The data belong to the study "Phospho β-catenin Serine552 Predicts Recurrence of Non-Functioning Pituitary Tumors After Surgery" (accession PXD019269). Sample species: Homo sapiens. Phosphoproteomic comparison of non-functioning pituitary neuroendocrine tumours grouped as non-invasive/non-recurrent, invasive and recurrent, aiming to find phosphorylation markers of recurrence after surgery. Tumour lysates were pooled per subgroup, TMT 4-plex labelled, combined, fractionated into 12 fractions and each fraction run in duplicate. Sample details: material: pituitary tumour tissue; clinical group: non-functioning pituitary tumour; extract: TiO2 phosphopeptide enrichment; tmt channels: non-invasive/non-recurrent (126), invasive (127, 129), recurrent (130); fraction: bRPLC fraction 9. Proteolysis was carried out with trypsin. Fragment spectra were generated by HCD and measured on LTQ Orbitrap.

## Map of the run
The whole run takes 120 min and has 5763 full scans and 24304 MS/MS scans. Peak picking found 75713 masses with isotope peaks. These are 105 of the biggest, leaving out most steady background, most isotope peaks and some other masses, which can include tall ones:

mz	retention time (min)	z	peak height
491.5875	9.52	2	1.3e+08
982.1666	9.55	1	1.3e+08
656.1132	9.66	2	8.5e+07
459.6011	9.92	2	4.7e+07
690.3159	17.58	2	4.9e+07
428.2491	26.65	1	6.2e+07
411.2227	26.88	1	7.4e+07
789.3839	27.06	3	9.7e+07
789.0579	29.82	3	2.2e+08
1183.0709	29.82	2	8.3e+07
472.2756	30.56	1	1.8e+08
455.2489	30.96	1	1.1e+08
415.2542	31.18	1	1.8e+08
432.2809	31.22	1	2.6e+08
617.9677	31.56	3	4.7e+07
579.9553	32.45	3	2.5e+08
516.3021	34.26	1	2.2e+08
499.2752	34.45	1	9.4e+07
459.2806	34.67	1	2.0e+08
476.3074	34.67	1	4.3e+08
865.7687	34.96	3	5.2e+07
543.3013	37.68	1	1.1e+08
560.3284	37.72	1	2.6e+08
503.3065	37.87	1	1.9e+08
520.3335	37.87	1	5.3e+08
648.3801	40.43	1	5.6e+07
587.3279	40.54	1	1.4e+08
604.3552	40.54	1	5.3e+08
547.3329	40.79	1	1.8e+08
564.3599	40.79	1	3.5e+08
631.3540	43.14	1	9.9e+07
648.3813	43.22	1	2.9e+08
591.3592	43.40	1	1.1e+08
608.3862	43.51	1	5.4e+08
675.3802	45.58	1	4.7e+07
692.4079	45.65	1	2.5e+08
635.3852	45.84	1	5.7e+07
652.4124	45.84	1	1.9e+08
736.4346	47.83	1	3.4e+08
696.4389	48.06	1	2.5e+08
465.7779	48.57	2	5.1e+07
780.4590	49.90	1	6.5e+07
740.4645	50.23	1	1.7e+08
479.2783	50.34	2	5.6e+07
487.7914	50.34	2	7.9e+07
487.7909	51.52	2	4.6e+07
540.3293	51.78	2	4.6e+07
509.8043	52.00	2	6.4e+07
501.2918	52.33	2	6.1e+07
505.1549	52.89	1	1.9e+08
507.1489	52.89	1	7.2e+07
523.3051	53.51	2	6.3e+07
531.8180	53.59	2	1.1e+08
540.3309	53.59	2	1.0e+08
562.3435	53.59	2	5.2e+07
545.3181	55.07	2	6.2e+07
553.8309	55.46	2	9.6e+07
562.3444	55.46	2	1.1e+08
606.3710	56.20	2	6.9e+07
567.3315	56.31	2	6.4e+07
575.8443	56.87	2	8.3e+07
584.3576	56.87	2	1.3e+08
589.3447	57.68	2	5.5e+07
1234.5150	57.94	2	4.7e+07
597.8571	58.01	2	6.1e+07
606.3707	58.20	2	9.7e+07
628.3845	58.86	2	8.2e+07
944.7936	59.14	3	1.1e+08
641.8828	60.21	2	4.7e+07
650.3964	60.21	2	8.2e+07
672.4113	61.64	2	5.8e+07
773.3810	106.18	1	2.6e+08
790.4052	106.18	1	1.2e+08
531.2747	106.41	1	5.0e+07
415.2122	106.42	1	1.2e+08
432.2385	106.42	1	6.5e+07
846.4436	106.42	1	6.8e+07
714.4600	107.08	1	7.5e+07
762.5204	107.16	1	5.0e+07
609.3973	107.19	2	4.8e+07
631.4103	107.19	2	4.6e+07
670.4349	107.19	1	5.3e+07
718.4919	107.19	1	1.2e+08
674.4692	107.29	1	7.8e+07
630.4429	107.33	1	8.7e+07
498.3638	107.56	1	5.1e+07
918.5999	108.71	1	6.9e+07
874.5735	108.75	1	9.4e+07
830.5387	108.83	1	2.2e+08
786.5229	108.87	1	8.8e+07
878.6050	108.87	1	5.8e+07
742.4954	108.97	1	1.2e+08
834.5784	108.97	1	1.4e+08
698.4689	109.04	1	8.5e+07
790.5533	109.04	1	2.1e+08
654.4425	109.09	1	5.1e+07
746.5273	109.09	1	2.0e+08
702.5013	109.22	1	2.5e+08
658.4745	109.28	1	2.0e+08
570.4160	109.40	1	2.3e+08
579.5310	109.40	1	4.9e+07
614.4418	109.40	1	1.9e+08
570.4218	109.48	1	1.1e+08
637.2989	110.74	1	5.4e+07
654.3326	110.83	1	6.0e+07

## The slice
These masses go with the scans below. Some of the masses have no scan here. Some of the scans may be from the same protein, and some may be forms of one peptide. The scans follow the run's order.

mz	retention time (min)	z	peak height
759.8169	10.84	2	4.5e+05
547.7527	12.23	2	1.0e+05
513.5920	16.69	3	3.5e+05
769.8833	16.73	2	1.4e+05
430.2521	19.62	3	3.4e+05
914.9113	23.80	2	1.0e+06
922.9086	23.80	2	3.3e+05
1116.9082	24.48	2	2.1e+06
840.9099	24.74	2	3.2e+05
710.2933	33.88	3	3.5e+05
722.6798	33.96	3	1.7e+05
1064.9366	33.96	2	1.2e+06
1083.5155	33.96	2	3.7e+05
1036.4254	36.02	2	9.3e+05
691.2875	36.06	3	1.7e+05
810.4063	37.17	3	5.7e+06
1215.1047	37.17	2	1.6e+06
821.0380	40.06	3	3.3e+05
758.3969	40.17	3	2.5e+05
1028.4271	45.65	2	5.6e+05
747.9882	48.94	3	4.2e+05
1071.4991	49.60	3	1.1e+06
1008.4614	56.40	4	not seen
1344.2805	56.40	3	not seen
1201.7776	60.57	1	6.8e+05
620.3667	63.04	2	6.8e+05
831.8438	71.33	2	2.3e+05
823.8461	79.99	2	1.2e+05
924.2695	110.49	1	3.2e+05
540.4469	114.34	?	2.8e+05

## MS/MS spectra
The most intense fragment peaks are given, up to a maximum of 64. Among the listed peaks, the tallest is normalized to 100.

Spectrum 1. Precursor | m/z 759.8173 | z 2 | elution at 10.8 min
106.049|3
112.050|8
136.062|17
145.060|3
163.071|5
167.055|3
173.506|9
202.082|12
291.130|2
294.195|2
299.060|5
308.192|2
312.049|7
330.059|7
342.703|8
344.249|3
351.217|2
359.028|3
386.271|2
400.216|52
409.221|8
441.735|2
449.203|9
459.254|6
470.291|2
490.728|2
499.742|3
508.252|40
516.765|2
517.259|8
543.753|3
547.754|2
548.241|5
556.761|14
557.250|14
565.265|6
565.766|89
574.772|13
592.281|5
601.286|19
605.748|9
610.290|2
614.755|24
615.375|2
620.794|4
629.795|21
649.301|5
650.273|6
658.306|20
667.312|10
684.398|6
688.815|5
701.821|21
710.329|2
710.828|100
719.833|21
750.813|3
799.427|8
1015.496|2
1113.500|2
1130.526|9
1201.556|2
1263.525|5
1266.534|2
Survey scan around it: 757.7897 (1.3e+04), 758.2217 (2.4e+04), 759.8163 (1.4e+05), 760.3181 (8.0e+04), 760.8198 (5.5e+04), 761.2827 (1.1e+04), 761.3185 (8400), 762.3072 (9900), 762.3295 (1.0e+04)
Ranking:
- [TMT6plex]-RTQS[Phospho]DTDDAGGS	firm
Assignments: 106.049 (y1+) | 145.060 (y2-H2O+) | 163.071 (y2+) | 202.082 (y3-H2O+) | 291.130 (y4+) | 386.271 (b1+) | 470.291 (b2-NH3+) | 490.728 (b6-H2O++) | 508.252 (b7-H3PO4++) | 548.241 (b7-H2O++) | 565.766 (b8-H3PO4++) | 601.286 (b9-H3PO4++) | 605.748 (b8-H2O++) | 614.755 (b8++) | 615.375 (b3+) | 629.795 (b10-H3PO4++) | 650.273 (b9++) | 658.306 (b11-H3PO4++) | 684.398 (b4-H3PO4+) | 710.828 (prec-H3PO4++) | 750.813 (prec-H2O++) | 799.427 (b5-H3PO4+) | 1015.496 (b7-H3PO4+) | 1130.526 (b8-H3PO4+) | 1201.556 (b9-H3PO4+)

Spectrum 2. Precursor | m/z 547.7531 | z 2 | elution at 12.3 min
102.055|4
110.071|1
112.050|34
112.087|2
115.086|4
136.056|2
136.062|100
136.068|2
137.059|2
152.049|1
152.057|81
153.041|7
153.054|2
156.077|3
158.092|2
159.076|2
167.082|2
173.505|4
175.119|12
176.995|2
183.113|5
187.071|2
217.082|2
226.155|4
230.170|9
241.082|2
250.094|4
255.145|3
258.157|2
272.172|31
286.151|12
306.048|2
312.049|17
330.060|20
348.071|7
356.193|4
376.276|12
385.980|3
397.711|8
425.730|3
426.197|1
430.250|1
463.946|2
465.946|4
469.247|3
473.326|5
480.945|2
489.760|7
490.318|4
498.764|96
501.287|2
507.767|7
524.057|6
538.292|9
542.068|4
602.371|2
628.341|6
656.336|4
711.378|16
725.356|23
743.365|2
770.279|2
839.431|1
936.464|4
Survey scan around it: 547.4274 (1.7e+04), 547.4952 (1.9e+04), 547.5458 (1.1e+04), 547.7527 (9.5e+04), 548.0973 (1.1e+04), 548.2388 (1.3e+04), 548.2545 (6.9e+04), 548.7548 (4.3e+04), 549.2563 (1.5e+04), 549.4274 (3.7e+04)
Ranking:
- [Acetyl]-SRPSSVS[Phospho]PR	tentative
Assignments: 102.055 (a1+) | 112.087 (imm. R-NH3) | 158.092 (y1-NH3+) | 175.119 (y1+) | 255.145 (y2-NH3+) | 258.157 (a2+) | 272.172 (y2+) | 286.151 (b2+) | 356.193 (y7-H3PO4++) | 498.764 (prec-H3PO4++) | 628.341 (a6+) | 656.336 (b6+) | 711.378 (y7-H3PO4+) | 725.356 (b7-H3PO4+)

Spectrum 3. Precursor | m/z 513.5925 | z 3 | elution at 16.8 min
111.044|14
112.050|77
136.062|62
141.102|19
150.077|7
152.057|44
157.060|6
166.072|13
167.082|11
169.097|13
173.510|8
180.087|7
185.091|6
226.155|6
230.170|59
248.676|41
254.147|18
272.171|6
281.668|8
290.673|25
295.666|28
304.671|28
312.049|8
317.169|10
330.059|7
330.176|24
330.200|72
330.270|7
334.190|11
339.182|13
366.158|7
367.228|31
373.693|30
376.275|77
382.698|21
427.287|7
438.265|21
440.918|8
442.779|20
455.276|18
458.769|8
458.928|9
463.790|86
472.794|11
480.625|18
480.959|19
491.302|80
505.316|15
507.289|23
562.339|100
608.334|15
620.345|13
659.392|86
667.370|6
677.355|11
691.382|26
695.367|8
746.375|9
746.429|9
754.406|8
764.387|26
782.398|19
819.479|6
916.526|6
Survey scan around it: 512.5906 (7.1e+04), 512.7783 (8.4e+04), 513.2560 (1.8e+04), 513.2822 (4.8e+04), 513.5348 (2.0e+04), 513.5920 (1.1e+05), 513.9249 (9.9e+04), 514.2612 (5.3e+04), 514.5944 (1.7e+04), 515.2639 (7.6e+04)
Ranking:
- [TMT6plex]-HAS[Phospho]TSSPADK[TMT6plex]	good
Assignments: 230.170 (whole tag) | 254.147 (b3-H3PO4++) | 304.671 (b4-H3PO4++) | 330.200 (y4++) | 367.228 (b1+) | 376.275 (y1+) | 438.265 (b2+) | 491.302 (y2+) | 507.289 (b3-H3PO4+) | 562.339 (y3+) | 608.334 (b4-H3PO4+) | 659.392 (y4+) | 695.367 (b5-H3PO4+) | 746.429 (y5+) | 782.398 (b6-H3PO4+)

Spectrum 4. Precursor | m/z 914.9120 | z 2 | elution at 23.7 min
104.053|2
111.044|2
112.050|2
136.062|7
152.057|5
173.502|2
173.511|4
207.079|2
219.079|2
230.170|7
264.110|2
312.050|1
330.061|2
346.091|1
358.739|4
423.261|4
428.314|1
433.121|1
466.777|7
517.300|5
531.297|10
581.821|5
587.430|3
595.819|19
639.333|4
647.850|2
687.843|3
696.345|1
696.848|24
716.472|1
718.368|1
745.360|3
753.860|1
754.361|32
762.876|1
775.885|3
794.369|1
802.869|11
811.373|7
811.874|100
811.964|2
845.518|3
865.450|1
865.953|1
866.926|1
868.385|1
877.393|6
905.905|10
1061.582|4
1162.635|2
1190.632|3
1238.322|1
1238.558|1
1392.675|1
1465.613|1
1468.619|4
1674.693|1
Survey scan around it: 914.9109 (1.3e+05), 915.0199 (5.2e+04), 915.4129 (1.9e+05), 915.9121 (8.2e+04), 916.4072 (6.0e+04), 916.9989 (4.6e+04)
Ranking:
- [TMT6plex]-K[TMT6plex]EESEESDDDMG	firm
Assignments: 104.053 (imm. M) | 207.079 (y2+) | 230.170 (whole tag) | 433.121 (internal SDDD) | 587.430 (b1+) | 595.819 (b6++) | 639.333 (b7++) | 687.843 (b8-H2O++) | 696.848 (b8++) | 716.472 (b2+) | 745.360 (b9-H2O++) | 754.361 (b9++) | 802.869 (b10-H2O++) | 811.874 (b10++) | 845.518 (b3+) | 868.385 (b11-H2O++) | 877.393 (b11++) | 905.905 (prec-H2O++) | 1061.582 (b5+) | 1162.635 (a6+) | 1190.632 (b6+) | 1392.675 (b8+)

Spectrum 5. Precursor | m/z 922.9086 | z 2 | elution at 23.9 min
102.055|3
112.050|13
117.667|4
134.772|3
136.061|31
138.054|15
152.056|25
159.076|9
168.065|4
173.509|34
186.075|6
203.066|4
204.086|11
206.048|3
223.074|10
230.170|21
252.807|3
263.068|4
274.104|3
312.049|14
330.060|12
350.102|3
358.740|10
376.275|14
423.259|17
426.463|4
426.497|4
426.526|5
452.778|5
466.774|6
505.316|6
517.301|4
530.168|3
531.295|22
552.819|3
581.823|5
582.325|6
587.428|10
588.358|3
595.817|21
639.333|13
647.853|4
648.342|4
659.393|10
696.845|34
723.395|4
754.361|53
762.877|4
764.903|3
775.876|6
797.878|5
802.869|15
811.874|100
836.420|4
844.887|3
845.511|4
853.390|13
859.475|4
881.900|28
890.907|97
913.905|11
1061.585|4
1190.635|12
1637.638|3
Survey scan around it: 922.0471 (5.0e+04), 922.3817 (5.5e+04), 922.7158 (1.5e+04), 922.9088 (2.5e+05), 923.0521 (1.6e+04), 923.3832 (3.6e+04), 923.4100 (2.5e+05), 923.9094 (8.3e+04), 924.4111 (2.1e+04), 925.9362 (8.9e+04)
Against scan 4, the neutral mass is about 15.99 Da heavier. The peaks in common include scan 4's b3+, b5+, b6+, b6++, b7++, b8++, b9++ and b10++. Moved by the same mass: that scan's y2+ to 223.074.
Ranking:
- [TMT6plex]-K[TMT6plex]EESEESDDDM[Oxidation]G	firm
Assignments: 102.055 (imm. E) | 159.076 (y2-CH4SO+) | 223.074 (y2+) | 230.170 (whole tag) | 274.104 (y3-CH4SO+) | 587.428 (b1+) | 595.817 (b6++) | 639.333 (b7++) | 696.845 (b8++) | 754.361 (b9++) | 802.869 (b10-H2O++) | 811.874 (b10++) | 845.511 (b3+) | 890.907 (prec-CH4SO++) | 913.905 (prec-H2O++) | 1061.585 (b5+) | 1190.635 (b6+)

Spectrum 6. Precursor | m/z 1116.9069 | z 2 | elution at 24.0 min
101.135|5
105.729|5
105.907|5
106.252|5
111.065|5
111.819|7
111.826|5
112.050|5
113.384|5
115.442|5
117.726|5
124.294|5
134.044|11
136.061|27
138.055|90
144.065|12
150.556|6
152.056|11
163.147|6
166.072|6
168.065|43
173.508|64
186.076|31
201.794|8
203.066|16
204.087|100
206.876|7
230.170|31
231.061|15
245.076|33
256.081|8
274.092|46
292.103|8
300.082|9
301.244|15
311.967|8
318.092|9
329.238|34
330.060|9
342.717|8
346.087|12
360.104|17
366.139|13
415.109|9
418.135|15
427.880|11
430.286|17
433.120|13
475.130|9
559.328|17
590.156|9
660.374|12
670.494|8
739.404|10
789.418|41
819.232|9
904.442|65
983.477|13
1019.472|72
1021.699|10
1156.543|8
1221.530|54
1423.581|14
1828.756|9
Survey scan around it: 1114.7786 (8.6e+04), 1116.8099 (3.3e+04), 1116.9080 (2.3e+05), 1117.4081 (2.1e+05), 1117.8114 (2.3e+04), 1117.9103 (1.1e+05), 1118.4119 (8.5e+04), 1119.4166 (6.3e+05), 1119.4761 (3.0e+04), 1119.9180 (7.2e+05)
Ranking:
- [TMT6plex]-VTETEDDSDSDSDDDEDD	firm
Assignments: 134.044 (y1+) | 230.170 (whole tag) | 231.061 (y2-H2O+) | 300.082 (internal DDS-H2O) | 301.244 (a1+) | 318.092 (internal DDS) | 329.238 (b1+) | 346.087 (internal DDD) | 360.104 (y3-H2O+) | 430.286 (b2+) | 433.120 (internal DDSD) | 475.130 (y4-H2O+) | 559.328 (b3+) | 590.156 (y5-H2O+) | 660.374 (b4+) | 789.418 (b5+) | 904.442 (b6+) | 1019.472 (b7+) | 1221.530 (b9+) | 1423.581 (b11+)

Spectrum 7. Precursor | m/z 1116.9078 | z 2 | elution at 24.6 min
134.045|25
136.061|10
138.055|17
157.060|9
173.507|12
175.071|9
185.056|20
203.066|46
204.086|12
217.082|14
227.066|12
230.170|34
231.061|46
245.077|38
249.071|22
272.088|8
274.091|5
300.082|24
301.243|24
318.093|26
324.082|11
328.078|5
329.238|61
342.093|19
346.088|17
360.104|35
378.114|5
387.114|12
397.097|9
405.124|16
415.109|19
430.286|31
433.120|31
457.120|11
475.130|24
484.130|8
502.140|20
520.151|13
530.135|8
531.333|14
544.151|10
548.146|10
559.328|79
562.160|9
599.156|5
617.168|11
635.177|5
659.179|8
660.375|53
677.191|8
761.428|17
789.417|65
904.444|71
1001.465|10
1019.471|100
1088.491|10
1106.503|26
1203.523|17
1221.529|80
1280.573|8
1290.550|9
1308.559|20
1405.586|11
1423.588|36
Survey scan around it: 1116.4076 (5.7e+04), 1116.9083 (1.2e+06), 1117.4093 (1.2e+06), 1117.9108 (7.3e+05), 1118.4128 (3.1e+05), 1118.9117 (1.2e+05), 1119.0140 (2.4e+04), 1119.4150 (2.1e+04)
Same precursor as scan 6. The peaks in common include scan 6's b3+, b4+, b5+, b6+, b7+, b9+, b11+ and y1+.
Ranking:
- [TMT6plex]-VTETEDDSDSDSDDDEDD	firm
Assignments: 134.045 (y1+) | 175.071 (internal DS-CO) | 185.056 (internal DS-H2O) | 203.066 (internal DS) | 217.082 (internal ED-CO) | 227.066 (internal ED-H2O) | 230.170 (whole tag) | 231.061 (y2-H2O+) | 245.077 (internal ED) | 249.071 (y2+) | 300.082 (internal DDS-H2O) | 301.243 (a1+) | 318.093 (internal DDS) | 329.238 (b1+) | 346.088 (internal DDD) | 360.104 (y3-H2O+) | 378.114 (y3+) | 405.124 (internal DSDS) | 430.286 (b2+) | 433.120 (internal DDSD) | 475.130 (y4-H2O+) | 531.333 (a3+) | 559.328 (b3+) | 660.375 (b4+) | 761.428 (a5+) | 789.417 (b5+) | 904.444 (b6+) | 1001.465 (b7-H2O+) | 1019.471 (b7+) | 1088.491 (b8-H2O+) | 1106.503 (b8+) | 1203.523 (b9-H2O+) | 1221.529 (b9+) | 1280.573 (a10+) | 1290.550 (b10-H2O+) | 1308.559 (b10+) | 1405.586 (b11-H2O+) | 1423.588 (b11+)

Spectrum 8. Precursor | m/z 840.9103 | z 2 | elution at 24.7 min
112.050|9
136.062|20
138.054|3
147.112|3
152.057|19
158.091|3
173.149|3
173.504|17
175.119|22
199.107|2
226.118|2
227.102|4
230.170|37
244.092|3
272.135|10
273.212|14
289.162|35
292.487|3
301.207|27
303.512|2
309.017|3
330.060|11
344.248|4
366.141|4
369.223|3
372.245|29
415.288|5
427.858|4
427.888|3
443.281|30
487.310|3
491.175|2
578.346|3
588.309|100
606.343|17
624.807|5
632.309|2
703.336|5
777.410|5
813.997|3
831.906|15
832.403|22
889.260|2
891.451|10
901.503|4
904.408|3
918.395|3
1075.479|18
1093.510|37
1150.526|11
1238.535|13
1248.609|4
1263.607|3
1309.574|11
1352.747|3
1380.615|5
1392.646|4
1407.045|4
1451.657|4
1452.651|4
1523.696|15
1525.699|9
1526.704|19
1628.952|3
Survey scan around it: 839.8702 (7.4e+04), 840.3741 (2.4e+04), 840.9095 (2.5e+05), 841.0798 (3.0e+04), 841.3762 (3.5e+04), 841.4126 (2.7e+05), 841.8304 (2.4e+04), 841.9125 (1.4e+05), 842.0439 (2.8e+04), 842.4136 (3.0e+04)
Ranking:
- [TMT6plex]-AAAYGNNSDGIENR	firm
Assignments: 158.091 (y1-NH3+) | 175.119 (y1+) | 230.170 (whole tag) | 244.092 (internal EN) | 272.135 (y2-NH3+) | 273.212 (a1+) | 289.162 (y2+) | 301.207 (b1+) | 344.248 (a2+) | 372.245 (b2+) | 415.288 (a3+) | 443.281 (b3+) | 578.346 (a4+) | 588.309 (y5+) | 606.343 (b4+) | 703.336 (y6+) | 777.410 (b6+) | 831.906 (prec-H2O++) | 832.403 (prec-NH3++) | 891.451 (b7+) | 904.408 (y8+) | 1075.479 (y10+) | 1093.510 (b9+) | 1150.526 (b10+) | 1238.535 (y11+) | 1263.607 (b11+) | 1309.574 (y12+) | 1380.615 (y13+) | 1392.646 (b12+)

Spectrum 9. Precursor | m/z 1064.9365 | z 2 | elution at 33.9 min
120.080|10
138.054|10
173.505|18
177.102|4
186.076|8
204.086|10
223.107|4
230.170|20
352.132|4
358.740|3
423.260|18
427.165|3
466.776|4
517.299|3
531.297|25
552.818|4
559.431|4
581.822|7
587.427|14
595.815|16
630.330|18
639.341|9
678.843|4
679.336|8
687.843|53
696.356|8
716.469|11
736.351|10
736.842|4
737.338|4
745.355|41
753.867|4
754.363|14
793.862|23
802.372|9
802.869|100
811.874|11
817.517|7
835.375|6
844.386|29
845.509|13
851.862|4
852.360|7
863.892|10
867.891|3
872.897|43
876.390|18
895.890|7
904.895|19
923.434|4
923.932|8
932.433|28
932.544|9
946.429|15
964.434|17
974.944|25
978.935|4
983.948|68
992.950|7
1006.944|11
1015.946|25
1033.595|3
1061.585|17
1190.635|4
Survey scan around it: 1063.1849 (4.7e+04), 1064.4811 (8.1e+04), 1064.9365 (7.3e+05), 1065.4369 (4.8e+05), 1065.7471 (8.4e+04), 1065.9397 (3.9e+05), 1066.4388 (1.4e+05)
Relative to scan 5, the neutral mass is about 284.06 Da heavier. The peaks in common include that scan's b1+, b3+, b5+ and b6+.
Ranking:
- [TMT6plex]-K[TMT6plex]EESEES[Phospho]DDDM[Oxidation]GFG	firm
Assignments: 120.080 (imm. F) | 223.107 (y2+) | 230.170 (whole tag) | 352.132 (internal M[Oxidation]GF) | 427.165 (y4+) | 559.431 (a1+) | 587.427 (b1+) | 630.330 (b7-H3PO4++) | 687.843 (b8-H3PO4++) | 716.469 (b2+) | 745.355 (b9-H3PO4++) | 802.869 (b10-H3PO4++) | 817.517 (a3+) | 845.509 (b3+) | 851.862 (b10++) | 852.360 (b10++ isotope) | 876.390 (b11-H3PO4++) | 904.895 (b12-H3PO4++) | 932.544 (b4+) | 1015.946 (prec-H3PO4++) | 1033.595 (a5+) | 1061.585 (b5+) | 1190.635 (b6+)

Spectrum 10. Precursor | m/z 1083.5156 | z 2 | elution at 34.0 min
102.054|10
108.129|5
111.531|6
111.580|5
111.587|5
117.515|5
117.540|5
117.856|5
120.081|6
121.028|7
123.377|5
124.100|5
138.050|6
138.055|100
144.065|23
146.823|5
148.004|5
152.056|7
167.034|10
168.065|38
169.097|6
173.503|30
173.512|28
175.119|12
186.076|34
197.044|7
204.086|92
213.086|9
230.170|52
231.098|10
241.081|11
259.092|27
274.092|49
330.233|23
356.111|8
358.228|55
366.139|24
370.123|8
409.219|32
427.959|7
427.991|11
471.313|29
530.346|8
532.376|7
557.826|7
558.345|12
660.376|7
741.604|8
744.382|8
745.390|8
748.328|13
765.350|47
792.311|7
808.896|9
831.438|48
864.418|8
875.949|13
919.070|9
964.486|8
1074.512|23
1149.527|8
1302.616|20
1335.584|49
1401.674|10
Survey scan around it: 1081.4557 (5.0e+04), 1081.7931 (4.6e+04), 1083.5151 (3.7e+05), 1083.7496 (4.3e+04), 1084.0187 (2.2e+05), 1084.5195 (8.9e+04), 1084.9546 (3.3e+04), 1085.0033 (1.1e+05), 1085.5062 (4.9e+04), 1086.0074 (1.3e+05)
Ranking:
- [TMT6plex]-QISGTDGEGNNVPSGDFSR	firm
Assignments: 102.054 (imm. E) | 120.081 (imm. F) | 175.119 (y1+) | 230.170 (whole tag) | 330.233 (a1+) | 358.228 (b1+) | 409.219 (y3+) | 471.313 (b2+) | 530.346 (a3+) | 558.345 (b3+) | 748.328 (y7-NH3+) | 765.350 (y7+) | 831.438 (b6+) | 864.418 (y8+) | 1074.512 (b9+) | 1149.527 (y11+) | 1302.616 (b11+) | 1335.584 (y13+) | 1401.674 (b12+)

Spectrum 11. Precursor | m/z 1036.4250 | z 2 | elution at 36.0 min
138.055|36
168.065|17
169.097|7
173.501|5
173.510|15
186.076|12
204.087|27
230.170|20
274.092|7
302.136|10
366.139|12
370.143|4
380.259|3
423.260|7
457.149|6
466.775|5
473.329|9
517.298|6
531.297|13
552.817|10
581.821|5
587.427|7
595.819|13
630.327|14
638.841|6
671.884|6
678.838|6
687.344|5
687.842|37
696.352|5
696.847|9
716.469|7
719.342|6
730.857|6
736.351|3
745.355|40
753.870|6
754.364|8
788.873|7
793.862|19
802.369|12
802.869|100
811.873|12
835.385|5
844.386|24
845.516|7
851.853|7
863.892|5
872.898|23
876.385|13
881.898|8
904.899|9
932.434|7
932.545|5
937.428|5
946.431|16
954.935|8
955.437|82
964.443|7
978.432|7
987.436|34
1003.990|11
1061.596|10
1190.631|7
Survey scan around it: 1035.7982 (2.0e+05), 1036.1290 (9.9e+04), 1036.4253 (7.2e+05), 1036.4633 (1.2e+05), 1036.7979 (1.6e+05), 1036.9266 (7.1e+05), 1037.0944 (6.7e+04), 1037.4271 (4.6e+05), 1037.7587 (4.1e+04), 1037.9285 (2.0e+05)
Compared with scan 9, this peptide measures about 57.02 Da lighter. The peaks in common include that scan's b1+, b2+, b3+, b4+, b5+, b6+ and b10++. Moved by the same mass: scan 9's y4+ to 370.143 (y3+ here).
Ranking:
- [TMT6plex]-K[TMT6plex]EESEES[Phospho]DDDM[Oxidation]GF	firm
Assignments: 230.170 (whole tag) | 370.143 (y3+) | 587.427 (b1+) | 595.819 (b6++) | 630.327 (b7-H3PO4++) | 687.842 (b8-H3PO4++) | 716.469 (b2+) | 745.355 (b9-H3PO4++) | 802.869 (b10-H3PO4++) | 845.516 (b3+) | 851.853 (b10++) | 876.385 (b11-H3PO4++) | 904.899 (b12-H3PO4++) | 932.545 (b4+) | 987.436 (prec-H3PO4++) | 1061.596 (b5+) | 1190.631 (b6+)

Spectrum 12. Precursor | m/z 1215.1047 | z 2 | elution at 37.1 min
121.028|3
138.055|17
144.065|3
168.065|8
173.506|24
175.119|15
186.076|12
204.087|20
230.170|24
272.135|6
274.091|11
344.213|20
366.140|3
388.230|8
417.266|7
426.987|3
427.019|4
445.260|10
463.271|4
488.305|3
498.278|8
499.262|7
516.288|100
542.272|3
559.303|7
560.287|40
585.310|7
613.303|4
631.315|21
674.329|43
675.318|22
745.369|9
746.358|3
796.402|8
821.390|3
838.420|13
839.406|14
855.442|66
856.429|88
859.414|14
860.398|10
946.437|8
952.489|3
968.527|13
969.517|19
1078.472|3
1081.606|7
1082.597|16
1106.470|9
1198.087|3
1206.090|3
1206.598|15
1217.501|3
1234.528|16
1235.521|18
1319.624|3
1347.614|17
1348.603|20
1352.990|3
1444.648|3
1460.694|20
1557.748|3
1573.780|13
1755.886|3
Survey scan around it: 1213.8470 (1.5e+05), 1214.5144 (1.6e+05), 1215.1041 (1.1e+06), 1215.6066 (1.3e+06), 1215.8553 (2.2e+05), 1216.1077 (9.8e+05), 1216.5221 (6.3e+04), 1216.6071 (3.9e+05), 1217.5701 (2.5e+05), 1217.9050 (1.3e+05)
Ranking:
- [TMT6plex]-NTNDANSC[Carbamidomethyl]QIIIPQN[Deamidated]QVNR	firm
Assignments: 175.119 (y1+) | 230.170 (whole tag) | 272.135 (y2-NH3+) | 344.213 (b1+) | 388.230 (y3+) | 417.266 (a2+) | 445.260 (b2+) | 498.278 (y4-H2O+) | 499.262 (y4-NH3+) | 516.288 (y4+) | 542.272 (b3-NH3+) | 559.303 (b3+) | 631.315 (y5+) | 674.329 (b4+) | 745.369 (b5+) | 839.406 (y7-NH3+) | 856.429 (y7+) | 859.414 (b6+) | 946.437 (b7+) | 952.489 (y8-NH3+) | 969.517 (y8+) | 1078.472 (a8+) | 1082.597 (y9+) | 1106.470 (b8+) | 1206.090 (prec-H2O++) | 1206.598 (prec-NH3++) | 1217.501 (b9-NH3+) | 1234.528 (b9+) | 1235.521 (b9+ isotope) | 1319.624 (a10+) | 1347.614 (b10+) | 1460.694 (b11+) | 1573.780 (b12+) | 1755.886 (y15+)

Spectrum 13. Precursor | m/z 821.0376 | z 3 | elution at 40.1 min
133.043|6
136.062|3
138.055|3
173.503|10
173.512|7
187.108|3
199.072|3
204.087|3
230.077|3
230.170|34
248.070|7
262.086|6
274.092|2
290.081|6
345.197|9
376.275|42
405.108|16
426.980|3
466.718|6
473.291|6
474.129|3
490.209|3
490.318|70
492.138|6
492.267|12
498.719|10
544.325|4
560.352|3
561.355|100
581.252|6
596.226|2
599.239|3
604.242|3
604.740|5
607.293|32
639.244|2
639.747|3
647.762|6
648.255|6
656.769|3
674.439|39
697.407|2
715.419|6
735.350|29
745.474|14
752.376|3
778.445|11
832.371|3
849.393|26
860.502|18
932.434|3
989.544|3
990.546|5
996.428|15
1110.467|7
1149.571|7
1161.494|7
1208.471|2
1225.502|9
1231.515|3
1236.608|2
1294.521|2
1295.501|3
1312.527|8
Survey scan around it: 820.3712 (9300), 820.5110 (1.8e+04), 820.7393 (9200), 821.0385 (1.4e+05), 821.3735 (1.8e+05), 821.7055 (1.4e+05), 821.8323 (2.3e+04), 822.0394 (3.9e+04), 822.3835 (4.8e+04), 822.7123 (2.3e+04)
Ranking:
- [TMT6plex]-DFDQNM[Oxidation]NDSC[Carbamidomethyl]EDALANK[TMT6plex]	firm
Assignments: 133.043 (imm. C(cam)) | 230.077 (internal ND) | 230.170 (whole tag) | 248.070 (internal SC[Carbamidomethyl]) | 262.086 (internal NM[Oxidation]) | 290.081 (internal C[Carbamidomethyl]E) | 345.197 (b1+) | 376.275 (y1+) | 405.108 (internal C[Carbamidomethyl]ED) | 473.291 (y2-NH3+) | 490.318 (y2+) | 492.138 (internal DSC[Carbamidomethyl]E) | 492.267 (b2+) | 544.325 (y3-NH3+) | 561.355 (y3+) | 607.293 (b3+) | 674.439 (y4+) | 735.350 (b4+) | 745.474 (y5+) | 832.371 (b5-NH3+) | 849.393 (b5+) | 860.502 (y6+) | 932.434 (b6-CH4SO+) | 989.544 (y7+) | 996.428 (b6+) | 1110.467 (b7+) | 1149.571 (y8+) | 1161.494 (b8-CH4SO+) | 1208.471 (b8-NH3+) | 1225.502 (b8+) | 1236.608 (y9+) | 1294.521 (b9-H2O+) | 1295.501 (b9-NH3+) | 1312.527 (b9+)

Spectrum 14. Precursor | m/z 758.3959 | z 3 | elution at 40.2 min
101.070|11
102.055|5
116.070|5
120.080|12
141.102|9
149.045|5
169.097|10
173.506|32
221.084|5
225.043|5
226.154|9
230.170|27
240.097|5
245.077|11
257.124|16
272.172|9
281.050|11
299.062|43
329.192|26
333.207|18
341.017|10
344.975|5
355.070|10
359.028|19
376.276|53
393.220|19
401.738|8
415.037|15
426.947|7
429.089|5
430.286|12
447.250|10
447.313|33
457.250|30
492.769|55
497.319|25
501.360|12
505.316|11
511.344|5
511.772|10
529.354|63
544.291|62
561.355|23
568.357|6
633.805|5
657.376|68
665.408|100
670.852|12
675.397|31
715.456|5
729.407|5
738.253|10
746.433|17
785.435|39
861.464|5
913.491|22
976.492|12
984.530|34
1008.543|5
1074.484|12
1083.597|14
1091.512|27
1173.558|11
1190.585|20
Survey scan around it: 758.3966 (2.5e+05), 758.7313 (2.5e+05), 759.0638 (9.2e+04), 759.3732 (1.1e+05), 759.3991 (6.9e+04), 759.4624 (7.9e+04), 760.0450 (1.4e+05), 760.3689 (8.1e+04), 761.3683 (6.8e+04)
Ranking:
- [TMT6plex]-DQALQQAVVDDDANNAK[TMT6plex]	firm
Assignments: 101.070 (imm. Q) | 230.170 (whole tag) | 257.124 (internal QQ) | 376.276 (y1+) | 430.286 (y2-NH3+) | 447.313 (y2+) | 544.291 (b3+) | 561.355 (y3+) | 657.376 (b4+) | 675.397 (y4+) | 729.407 (y5-NH3+) | 746.433 (y5+) | 785.435 (b5+) | 861.464 (y6+) | 913.491 (b6+) | 976.492 (y7+) | 984.530 (b7+) | 1074.484 (y8-NH3+) | 1083.597 (b8+) | 1091.512 (y8+) | 1173.558 (y9-NH3+) | 1190.585 (y9+)

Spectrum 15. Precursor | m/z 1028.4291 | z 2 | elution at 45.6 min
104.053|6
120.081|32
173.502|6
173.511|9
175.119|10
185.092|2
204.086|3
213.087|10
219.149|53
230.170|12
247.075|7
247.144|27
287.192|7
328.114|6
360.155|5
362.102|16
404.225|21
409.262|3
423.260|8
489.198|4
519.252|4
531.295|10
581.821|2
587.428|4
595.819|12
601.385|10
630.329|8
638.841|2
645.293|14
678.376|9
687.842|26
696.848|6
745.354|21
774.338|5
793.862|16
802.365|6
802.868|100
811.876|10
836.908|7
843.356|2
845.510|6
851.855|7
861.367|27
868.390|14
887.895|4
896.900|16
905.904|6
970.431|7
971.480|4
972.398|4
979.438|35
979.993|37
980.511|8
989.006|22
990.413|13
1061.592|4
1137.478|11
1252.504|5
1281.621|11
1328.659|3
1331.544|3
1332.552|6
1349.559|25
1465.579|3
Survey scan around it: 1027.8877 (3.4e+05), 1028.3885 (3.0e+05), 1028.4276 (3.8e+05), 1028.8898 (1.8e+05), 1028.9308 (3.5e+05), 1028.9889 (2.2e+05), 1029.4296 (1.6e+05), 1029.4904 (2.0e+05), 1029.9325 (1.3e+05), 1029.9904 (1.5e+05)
Relative to scan 11, this peptide measures about 15.99 Da lighter. The peaks in common include scan 11's b1+, b3+, b5+, b6++ and b10++.
Ranking:
- [TMT6plex]-K[TMT6plex]EESEES[Phospho]DDDMGF	firm
Assignments: 104.053 (imm. M) | 120.081 (imm. F) | 230.170 (whole tag) | 362.102 (internal DDM) | 587.428 (b1+) | 595.819 (b6++) | 630.329 (b7-H3PO4++) | 687.842 (b8-H3PO4++) | 745.354 (b9-H3PO4++) | 802.868 (b10-H3PO4++) | 843.356 (b10-NH3++) | 845.510 (b3+) | 851.855 (b10++) | 868.390 (b11-H3PO4++) | 896.900 (b12-H3PO4++) | 979.438 (prec-H3PO4++) | 1061.592 (b5+)

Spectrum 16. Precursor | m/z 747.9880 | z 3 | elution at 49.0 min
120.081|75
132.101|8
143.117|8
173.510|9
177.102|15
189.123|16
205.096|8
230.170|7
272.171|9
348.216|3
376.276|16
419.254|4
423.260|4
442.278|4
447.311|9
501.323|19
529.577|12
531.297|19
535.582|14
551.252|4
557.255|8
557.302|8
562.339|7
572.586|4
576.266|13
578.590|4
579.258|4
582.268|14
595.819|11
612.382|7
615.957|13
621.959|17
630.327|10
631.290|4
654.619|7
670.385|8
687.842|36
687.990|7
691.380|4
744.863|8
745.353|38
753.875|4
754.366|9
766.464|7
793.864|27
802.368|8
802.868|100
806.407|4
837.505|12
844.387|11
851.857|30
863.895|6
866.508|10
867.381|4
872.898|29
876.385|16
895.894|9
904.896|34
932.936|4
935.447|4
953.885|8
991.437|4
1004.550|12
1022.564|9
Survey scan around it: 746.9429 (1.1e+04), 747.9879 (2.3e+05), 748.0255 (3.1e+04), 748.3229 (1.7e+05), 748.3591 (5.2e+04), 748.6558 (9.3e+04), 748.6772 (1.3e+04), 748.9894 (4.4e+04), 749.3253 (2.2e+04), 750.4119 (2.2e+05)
Ranking:
- [TMT6plex]-K[TMT6plex]EESEES[Phospho]DDDM[Oxidation]GFGL	firm
Assignments: 120.081 (imm. F) | 132.101 (y1+) | 177.102 (internal GF-CO) | 189.123 (y2+) | 205.096 (internal GF) | 230.170 (whole tag) | 423.260 (b3++) | 531.297 (b5++) | 595.819 (b6++) | 630.327 (b7-H3PO4++) | 687.842 (b8-H3PO4++) | 745.353 (b9-H3PO4++) | 802.868 (b10-H3PO4++) | 851.857 (b10++) | 876.385 (b11-H3PO4++) | 904.896 (b12-H3PO4++) | 953.885 (b12++)

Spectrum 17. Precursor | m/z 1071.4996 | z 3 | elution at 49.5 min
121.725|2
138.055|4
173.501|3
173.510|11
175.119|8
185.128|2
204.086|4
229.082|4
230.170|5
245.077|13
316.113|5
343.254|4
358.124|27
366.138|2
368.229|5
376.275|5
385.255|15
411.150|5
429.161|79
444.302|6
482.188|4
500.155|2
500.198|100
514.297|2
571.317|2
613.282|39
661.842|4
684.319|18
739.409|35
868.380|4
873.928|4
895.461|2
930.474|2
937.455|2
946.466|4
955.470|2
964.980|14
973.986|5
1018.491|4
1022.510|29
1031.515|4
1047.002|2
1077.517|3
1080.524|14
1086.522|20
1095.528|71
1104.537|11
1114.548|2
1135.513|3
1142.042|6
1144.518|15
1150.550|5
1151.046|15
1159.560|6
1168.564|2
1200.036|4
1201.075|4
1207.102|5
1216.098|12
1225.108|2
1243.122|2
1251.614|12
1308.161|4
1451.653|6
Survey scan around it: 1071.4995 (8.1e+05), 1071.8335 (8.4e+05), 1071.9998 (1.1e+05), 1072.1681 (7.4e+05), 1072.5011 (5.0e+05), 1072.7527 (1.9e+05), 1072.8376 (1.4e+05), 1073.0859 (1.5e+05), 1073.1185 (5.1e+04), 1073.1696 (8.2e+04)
Ranking:
- [Acetyl]-ADEAALALQPGGSPSAAGADREAASS[Phospho]PAGEPLR	fair
- [Acetyl]-ADEAALALQPGGSPSAAGADREAAS[Phospho]SPAGEPLR	speculative
Assignments for the first candidate: 175.119 (y1+) | 185.128 (internal AL) | 229.082 (b2+) | 245.077 (internal DE) | 316.113 (internal DEA) | 358.124 (b3+) | 368.229 (y3-NH3+) | 385.255 (y3+) | 411.150 (b4-H2O+) | 429.161 (b4+) | 482.188 (b5-H2O+) | 500.198 (b5+) | 514.297 (y4+) | 571.317 (y5+) | 613.282 (b6+) | 661.842 (y13-H3PO4++) | 684.319 (b7+) | 739.409 (y7+) | 895.461 (y9-H3PO4+) | 946.466 (y20-H3PO4++) | 1018.491 (y22-H3PO4++) | 1022.510 (b10+) | 1047.002 (y23-H3PO4++) | 1095.528 (y24-H3PO4++) | 1135.513 (y11+) | 1144.518 (y24++) | 1159.560 (y25-H3PO4++) | 1200.036 (y25-NH3++) | 1216.098 (y26-H3PO4++) | 1251.614 (y27-H3PO4++) | 1308.161 (y28-H3PO4++)

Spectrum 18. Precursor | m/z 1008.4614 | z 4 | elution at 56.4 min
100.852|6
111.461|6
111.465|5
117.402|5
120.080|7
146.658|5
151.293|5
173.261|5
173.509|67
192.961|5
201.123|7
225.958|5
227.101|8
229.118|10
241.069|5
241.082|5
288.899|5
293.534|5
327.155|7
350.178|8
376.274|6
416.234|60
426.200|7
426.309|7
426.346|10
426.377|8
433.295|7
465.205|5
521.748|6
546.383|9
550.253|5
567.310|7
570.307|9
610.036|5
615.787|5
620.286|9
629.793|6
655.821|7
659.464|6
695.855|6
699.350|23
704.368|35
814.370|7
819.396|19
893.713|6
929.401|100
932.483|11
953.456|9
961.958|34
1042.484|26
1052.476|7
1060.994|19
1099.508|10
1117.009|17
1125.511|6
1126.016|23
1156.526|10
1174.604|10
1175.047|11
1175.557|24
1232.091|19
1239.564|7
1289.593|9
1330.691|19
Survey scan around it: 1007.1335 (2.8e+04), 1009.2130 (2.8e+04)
Ranking:
- [TMT6plex]-ADPGEDDLGGTVDIVES[Phospho]EPENDHGVELLDQNSSIR	good
Assignments: 201.123 (internal TV) | 227.101 (internal EP) | 229.118 (internal DL) | 416.234 (b2+) | 570.307 (b4+) | 699.350 (b5+) | 704.368 (y6+) | 814.370 (b6+) | 819.396 (y7+) | 929.401 (b7+) | 932.483 (y8+) | 953.456 (y17-NH3++) | 961.958 (y17++) | 1042.484 (b8+) | 1060.994 (y19-H3PO4++) | 1099.508 (b9+) | 1125.511 (y20-H3PO4++) | 1156.526 (b10+) | 1174.604 (y10+) | 1175.047 (y21-H3PO4++) | 1175.557 (y21-H3PO4++ isotope) | 1239.564 (b11-H2O+) | 1330.691 (y12+)

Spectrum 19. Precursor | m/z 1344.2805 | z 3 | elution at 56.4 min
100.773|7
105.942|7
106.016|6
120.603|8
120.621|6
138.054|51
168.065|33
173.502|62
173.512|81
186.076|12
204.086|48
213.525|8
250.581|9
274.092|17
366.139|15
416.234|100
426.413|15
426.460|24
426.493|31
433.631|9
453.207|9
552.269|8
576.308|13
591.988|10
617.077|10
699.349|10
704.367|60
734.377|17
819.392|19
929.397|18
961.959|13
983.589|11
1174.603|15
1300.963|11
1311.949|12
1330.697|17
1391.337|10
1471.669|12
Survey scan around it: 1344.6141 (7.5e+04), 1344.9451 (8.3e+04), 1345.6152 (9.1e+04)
Same neutral mass as scan 18, in a different charge state and at about the same time. Recurring here: scan 18's b2+, b5+, b7+, y6+, y7+, y10+, y12+ and y17++.
Ranking:
- [TMT6plex]-ADPGEDDLGGTVDIVES[Phospho]EPENDHGVELLDQNSSIR	good
Assignments: 416.234 (b2+) | 576.308 (y5+) | 699.349 (b5+) | 704.367 (y6+) | 734.377 (y13++) | 819.392 (y7+) | 929.397 (b7+) | 961.959 (y17++) | 1174.603 (y10+) | 1330.697 (y12+) | 1471.669 (b13+)

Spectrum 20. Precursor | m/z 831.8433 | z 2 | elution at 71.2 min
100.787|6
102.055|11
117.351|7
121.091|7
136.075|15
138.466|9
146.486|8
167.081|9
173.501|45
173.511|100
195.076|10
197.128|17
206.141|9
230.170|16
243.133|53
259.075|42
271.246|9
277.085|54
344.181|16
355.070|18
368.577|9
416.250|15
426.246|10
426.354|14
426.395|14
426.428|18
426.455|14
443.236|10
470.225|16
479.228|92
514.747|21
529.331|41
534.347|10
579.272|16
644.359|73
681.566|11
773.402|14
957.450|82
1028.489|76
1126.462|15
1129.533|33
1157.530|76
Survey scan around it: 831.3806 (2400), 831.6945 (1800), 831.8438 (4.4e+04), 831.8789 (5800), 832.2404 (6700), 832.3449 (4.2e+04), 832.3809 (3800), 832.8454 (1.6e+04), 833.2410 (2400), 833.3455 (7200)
Ranking:
- [TMT6plex]-WLDES[Phospho]DAEM[Oxidation]EL	firm
Assignments: 102.055 (imm. E) | 230.170 (whole tag) | 243.133 (y2-H2O+) | 344.181 (y3-CH4SO+) | 416.250 (b1+) | 529.331 (b2+) | 644.359 (b3+) | 773.402 (b4+) | 957.450 (b6-H3PO4+) | 1028.489 (b7-H3PO4+) | 1126.462 (b7+) | 1157.530 (b8-H3PO4+)

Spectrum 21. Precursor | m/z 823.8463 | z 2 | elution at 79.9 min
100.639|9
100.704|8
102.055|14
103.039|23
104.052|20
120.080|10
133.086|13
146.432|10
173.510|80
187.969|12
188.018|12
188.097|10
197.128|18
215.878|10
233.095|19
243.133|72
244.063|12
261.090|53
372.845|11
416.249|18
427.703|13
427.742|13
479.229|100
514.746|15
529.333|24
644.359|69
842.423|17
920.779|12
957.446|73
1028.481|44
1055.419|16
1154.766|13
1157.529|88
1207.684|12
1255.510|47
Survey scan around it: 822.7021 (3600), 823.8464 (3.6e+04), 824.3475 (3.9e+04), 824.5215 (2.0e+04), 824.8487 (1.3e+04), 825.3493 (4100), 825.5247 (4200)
Against scan 20, the neutral mass is about 15.99 Da lighter. Shared peaks include scan 20's b1+, b2+ and b3+.
Ranking:
- [TMT6plex]-WLDES[Phospho]DAEMEL	firm
Assignments: 102.055 (imm. E) | 104.052 (imm. M) | 233.095 (internal EM-CO) | 243.133 (y2-H2O+) | 261.090 (internal EM) | 416.249 (b1+) | 529.333 (b2+) | 644.359 (b3+) | 842.423 (b5-H3PO4+) | 957.446 (b6-H3PO4+) | 1028.481 (b7-H3PO4+) | 1055.419 (b6+) | 1157.529 (b8-H3PO4+) | 1255.510 (b8+)

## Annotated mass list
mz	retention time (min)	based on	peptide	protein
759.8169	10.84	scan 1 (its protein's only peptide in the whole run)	[TMT6plex]-RTQS[Phospho]DTDDAGGS	FAM118A (rests on one peptide)
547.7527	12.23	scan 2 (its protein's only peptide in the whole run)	[Acetyl]-SRPSSVS[Phospho]PR (uncertain)	YTHDC2, if the peptide is right (rests on one peptide)
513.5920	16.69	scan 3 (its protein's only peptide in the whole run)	[TMT6plex]-HAS[Phospho]TSSPADK[TMT6plex]	UBR4 (rests on one peptide)
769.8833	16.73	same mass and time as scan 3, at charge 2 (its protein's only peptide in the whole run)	[TMT6plex]-HAS[Phospho]TSSPADK[TMT6plex]	UBR4 (rests on one peptide)
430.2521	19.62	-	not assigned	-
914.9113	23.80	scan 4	[TMT6plex]-K[TMT6plex]EESEESDDDMG	RPLP2 (or a close relative)
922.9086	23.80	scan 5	[TMT6plex]-K[TMT6plex]EESEESDDDM[Oxidation]G	RPLP2 (or a close relative)
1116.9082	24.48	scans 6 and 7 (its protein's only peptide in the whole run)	[TMT6plex]-VTETEDDSDSDSDDDEDD	FIP1L1 (rests on one peptide)
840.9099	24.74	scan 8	[TMT6plex]-AAAYGNNSDGIENR	ZFY (or a close relative)
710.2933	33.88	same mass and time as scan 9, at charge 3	[TMT6plex]-K[TMT6plex]EESEES[Phospho]DDDM[Oxidation]GFG	RPLP2 (or a close relative)
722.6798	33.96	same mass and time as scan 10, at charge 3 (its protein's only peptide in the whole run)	[TMT6plex]-QISGTDGEGNNVPSGDFSR	LAMA3 (rests on one peptide)
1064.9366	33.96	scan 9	[TMT6plex]-K[TMT6plex]EESEES[Phospho]DDDM[Oxidation]GFG	RPLP2 (or a close relative)
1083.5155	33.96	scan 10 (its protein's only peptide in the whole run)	[TMT6plex]-QISGTDGEGNNVPSGDFSR	LAMA3 (rests on one peptide)
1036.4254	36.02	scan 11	[TMT6plex]-K[TMT6plex]EESEES[Phospho]DDDM[Oxidation]GF	RPLP2 (or a close relative)
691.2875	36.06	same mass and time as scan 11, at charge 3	[TMT6plex]-K[TMT6plex]EESEES[Phospho]DDDM[Oxidation]GF	RPLP2 (or a close relative)
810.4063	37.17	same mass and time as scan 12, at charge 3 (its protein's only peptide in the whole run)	[TMT6plex]-NTNDANSC[Carbamidomethyl]QIIIPQN[Deamidated]QVNR	GDI1 (or a close relative) (rests on one peptide)
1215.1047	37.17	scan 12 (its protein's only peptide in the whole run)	[TMT6plex]-NTNDANSC[Carbamidomethyl]QIIIPQN[Deamidated]QVNR	GDI1 (or a close relative) (rests on one peptide)
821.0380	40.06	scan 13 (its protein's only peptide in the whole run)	[TMT6plex]-DFDQNM[Oxidation]NDSC[Carbamidomethyl]EDALANK[TMT6plex]	CEP170B (rests on one peptide)
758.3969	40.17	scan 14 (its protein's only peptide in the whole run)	[TMT6plex]-DQALQQAVVDDDANNAK[TMT6plex]	CD81 (rests on one peptide)
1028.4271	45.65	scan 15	[TMT6plex]-K[TMT6plex]EESEES[Phospho]DDDMGF	RPLP2 (or a close relative)
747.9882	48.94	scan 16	[TMT6plex]-K[TMT6plex]EESEES[Phospho]DDDM[Oxidation]GFGL	RPLP2 (or a close relative)
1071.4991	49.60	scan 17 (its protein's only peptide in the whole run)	[Acetyl]-ADEAALALQPGGSPSAAGADREAASS[Phospho]PAGEPLR (site uncertain)	SIRT1 (rests on one peptide)
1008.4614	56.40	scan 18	[TMT6plex]-ADPGEDDLGGTVDIVES[Phospho]EPENDHGVELLDQNSSIR	ZFY (or a close relative)
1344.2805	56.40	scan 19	[TMT6plex]-ADPGEDDLGGTVDIVES[Phospho]EPENDHGVELLDQNSSIR	ZFY (or a close relative)
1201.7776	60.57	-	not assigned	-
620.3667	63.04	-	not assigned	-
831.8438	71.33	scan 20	[TMT6plex]-WLDES[Phospho]DAEM[Oxidation]EL	HACD3
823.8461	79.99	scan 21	[TMT6plex]-WLDES[Phospho]DAEMEL	HACD3
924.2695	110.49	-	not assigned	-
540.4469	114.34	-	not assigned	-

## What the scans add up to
- Scans 4, 5, 9, 11, 15 and 16: 4 peptides of Large ribosomal subunit protein P2 (RPLP2, P05387). These scans cover residues 99-113 of its 115 residues. Each could also come from a close relative.
- Scans 8, 18 and 19: 2 peptides of Zinc finger Y-chromosomal protein (ZFY, P08048). These scans cover residues 254-288 and 357-370 of its 801 residues. Each could also come from a close relative.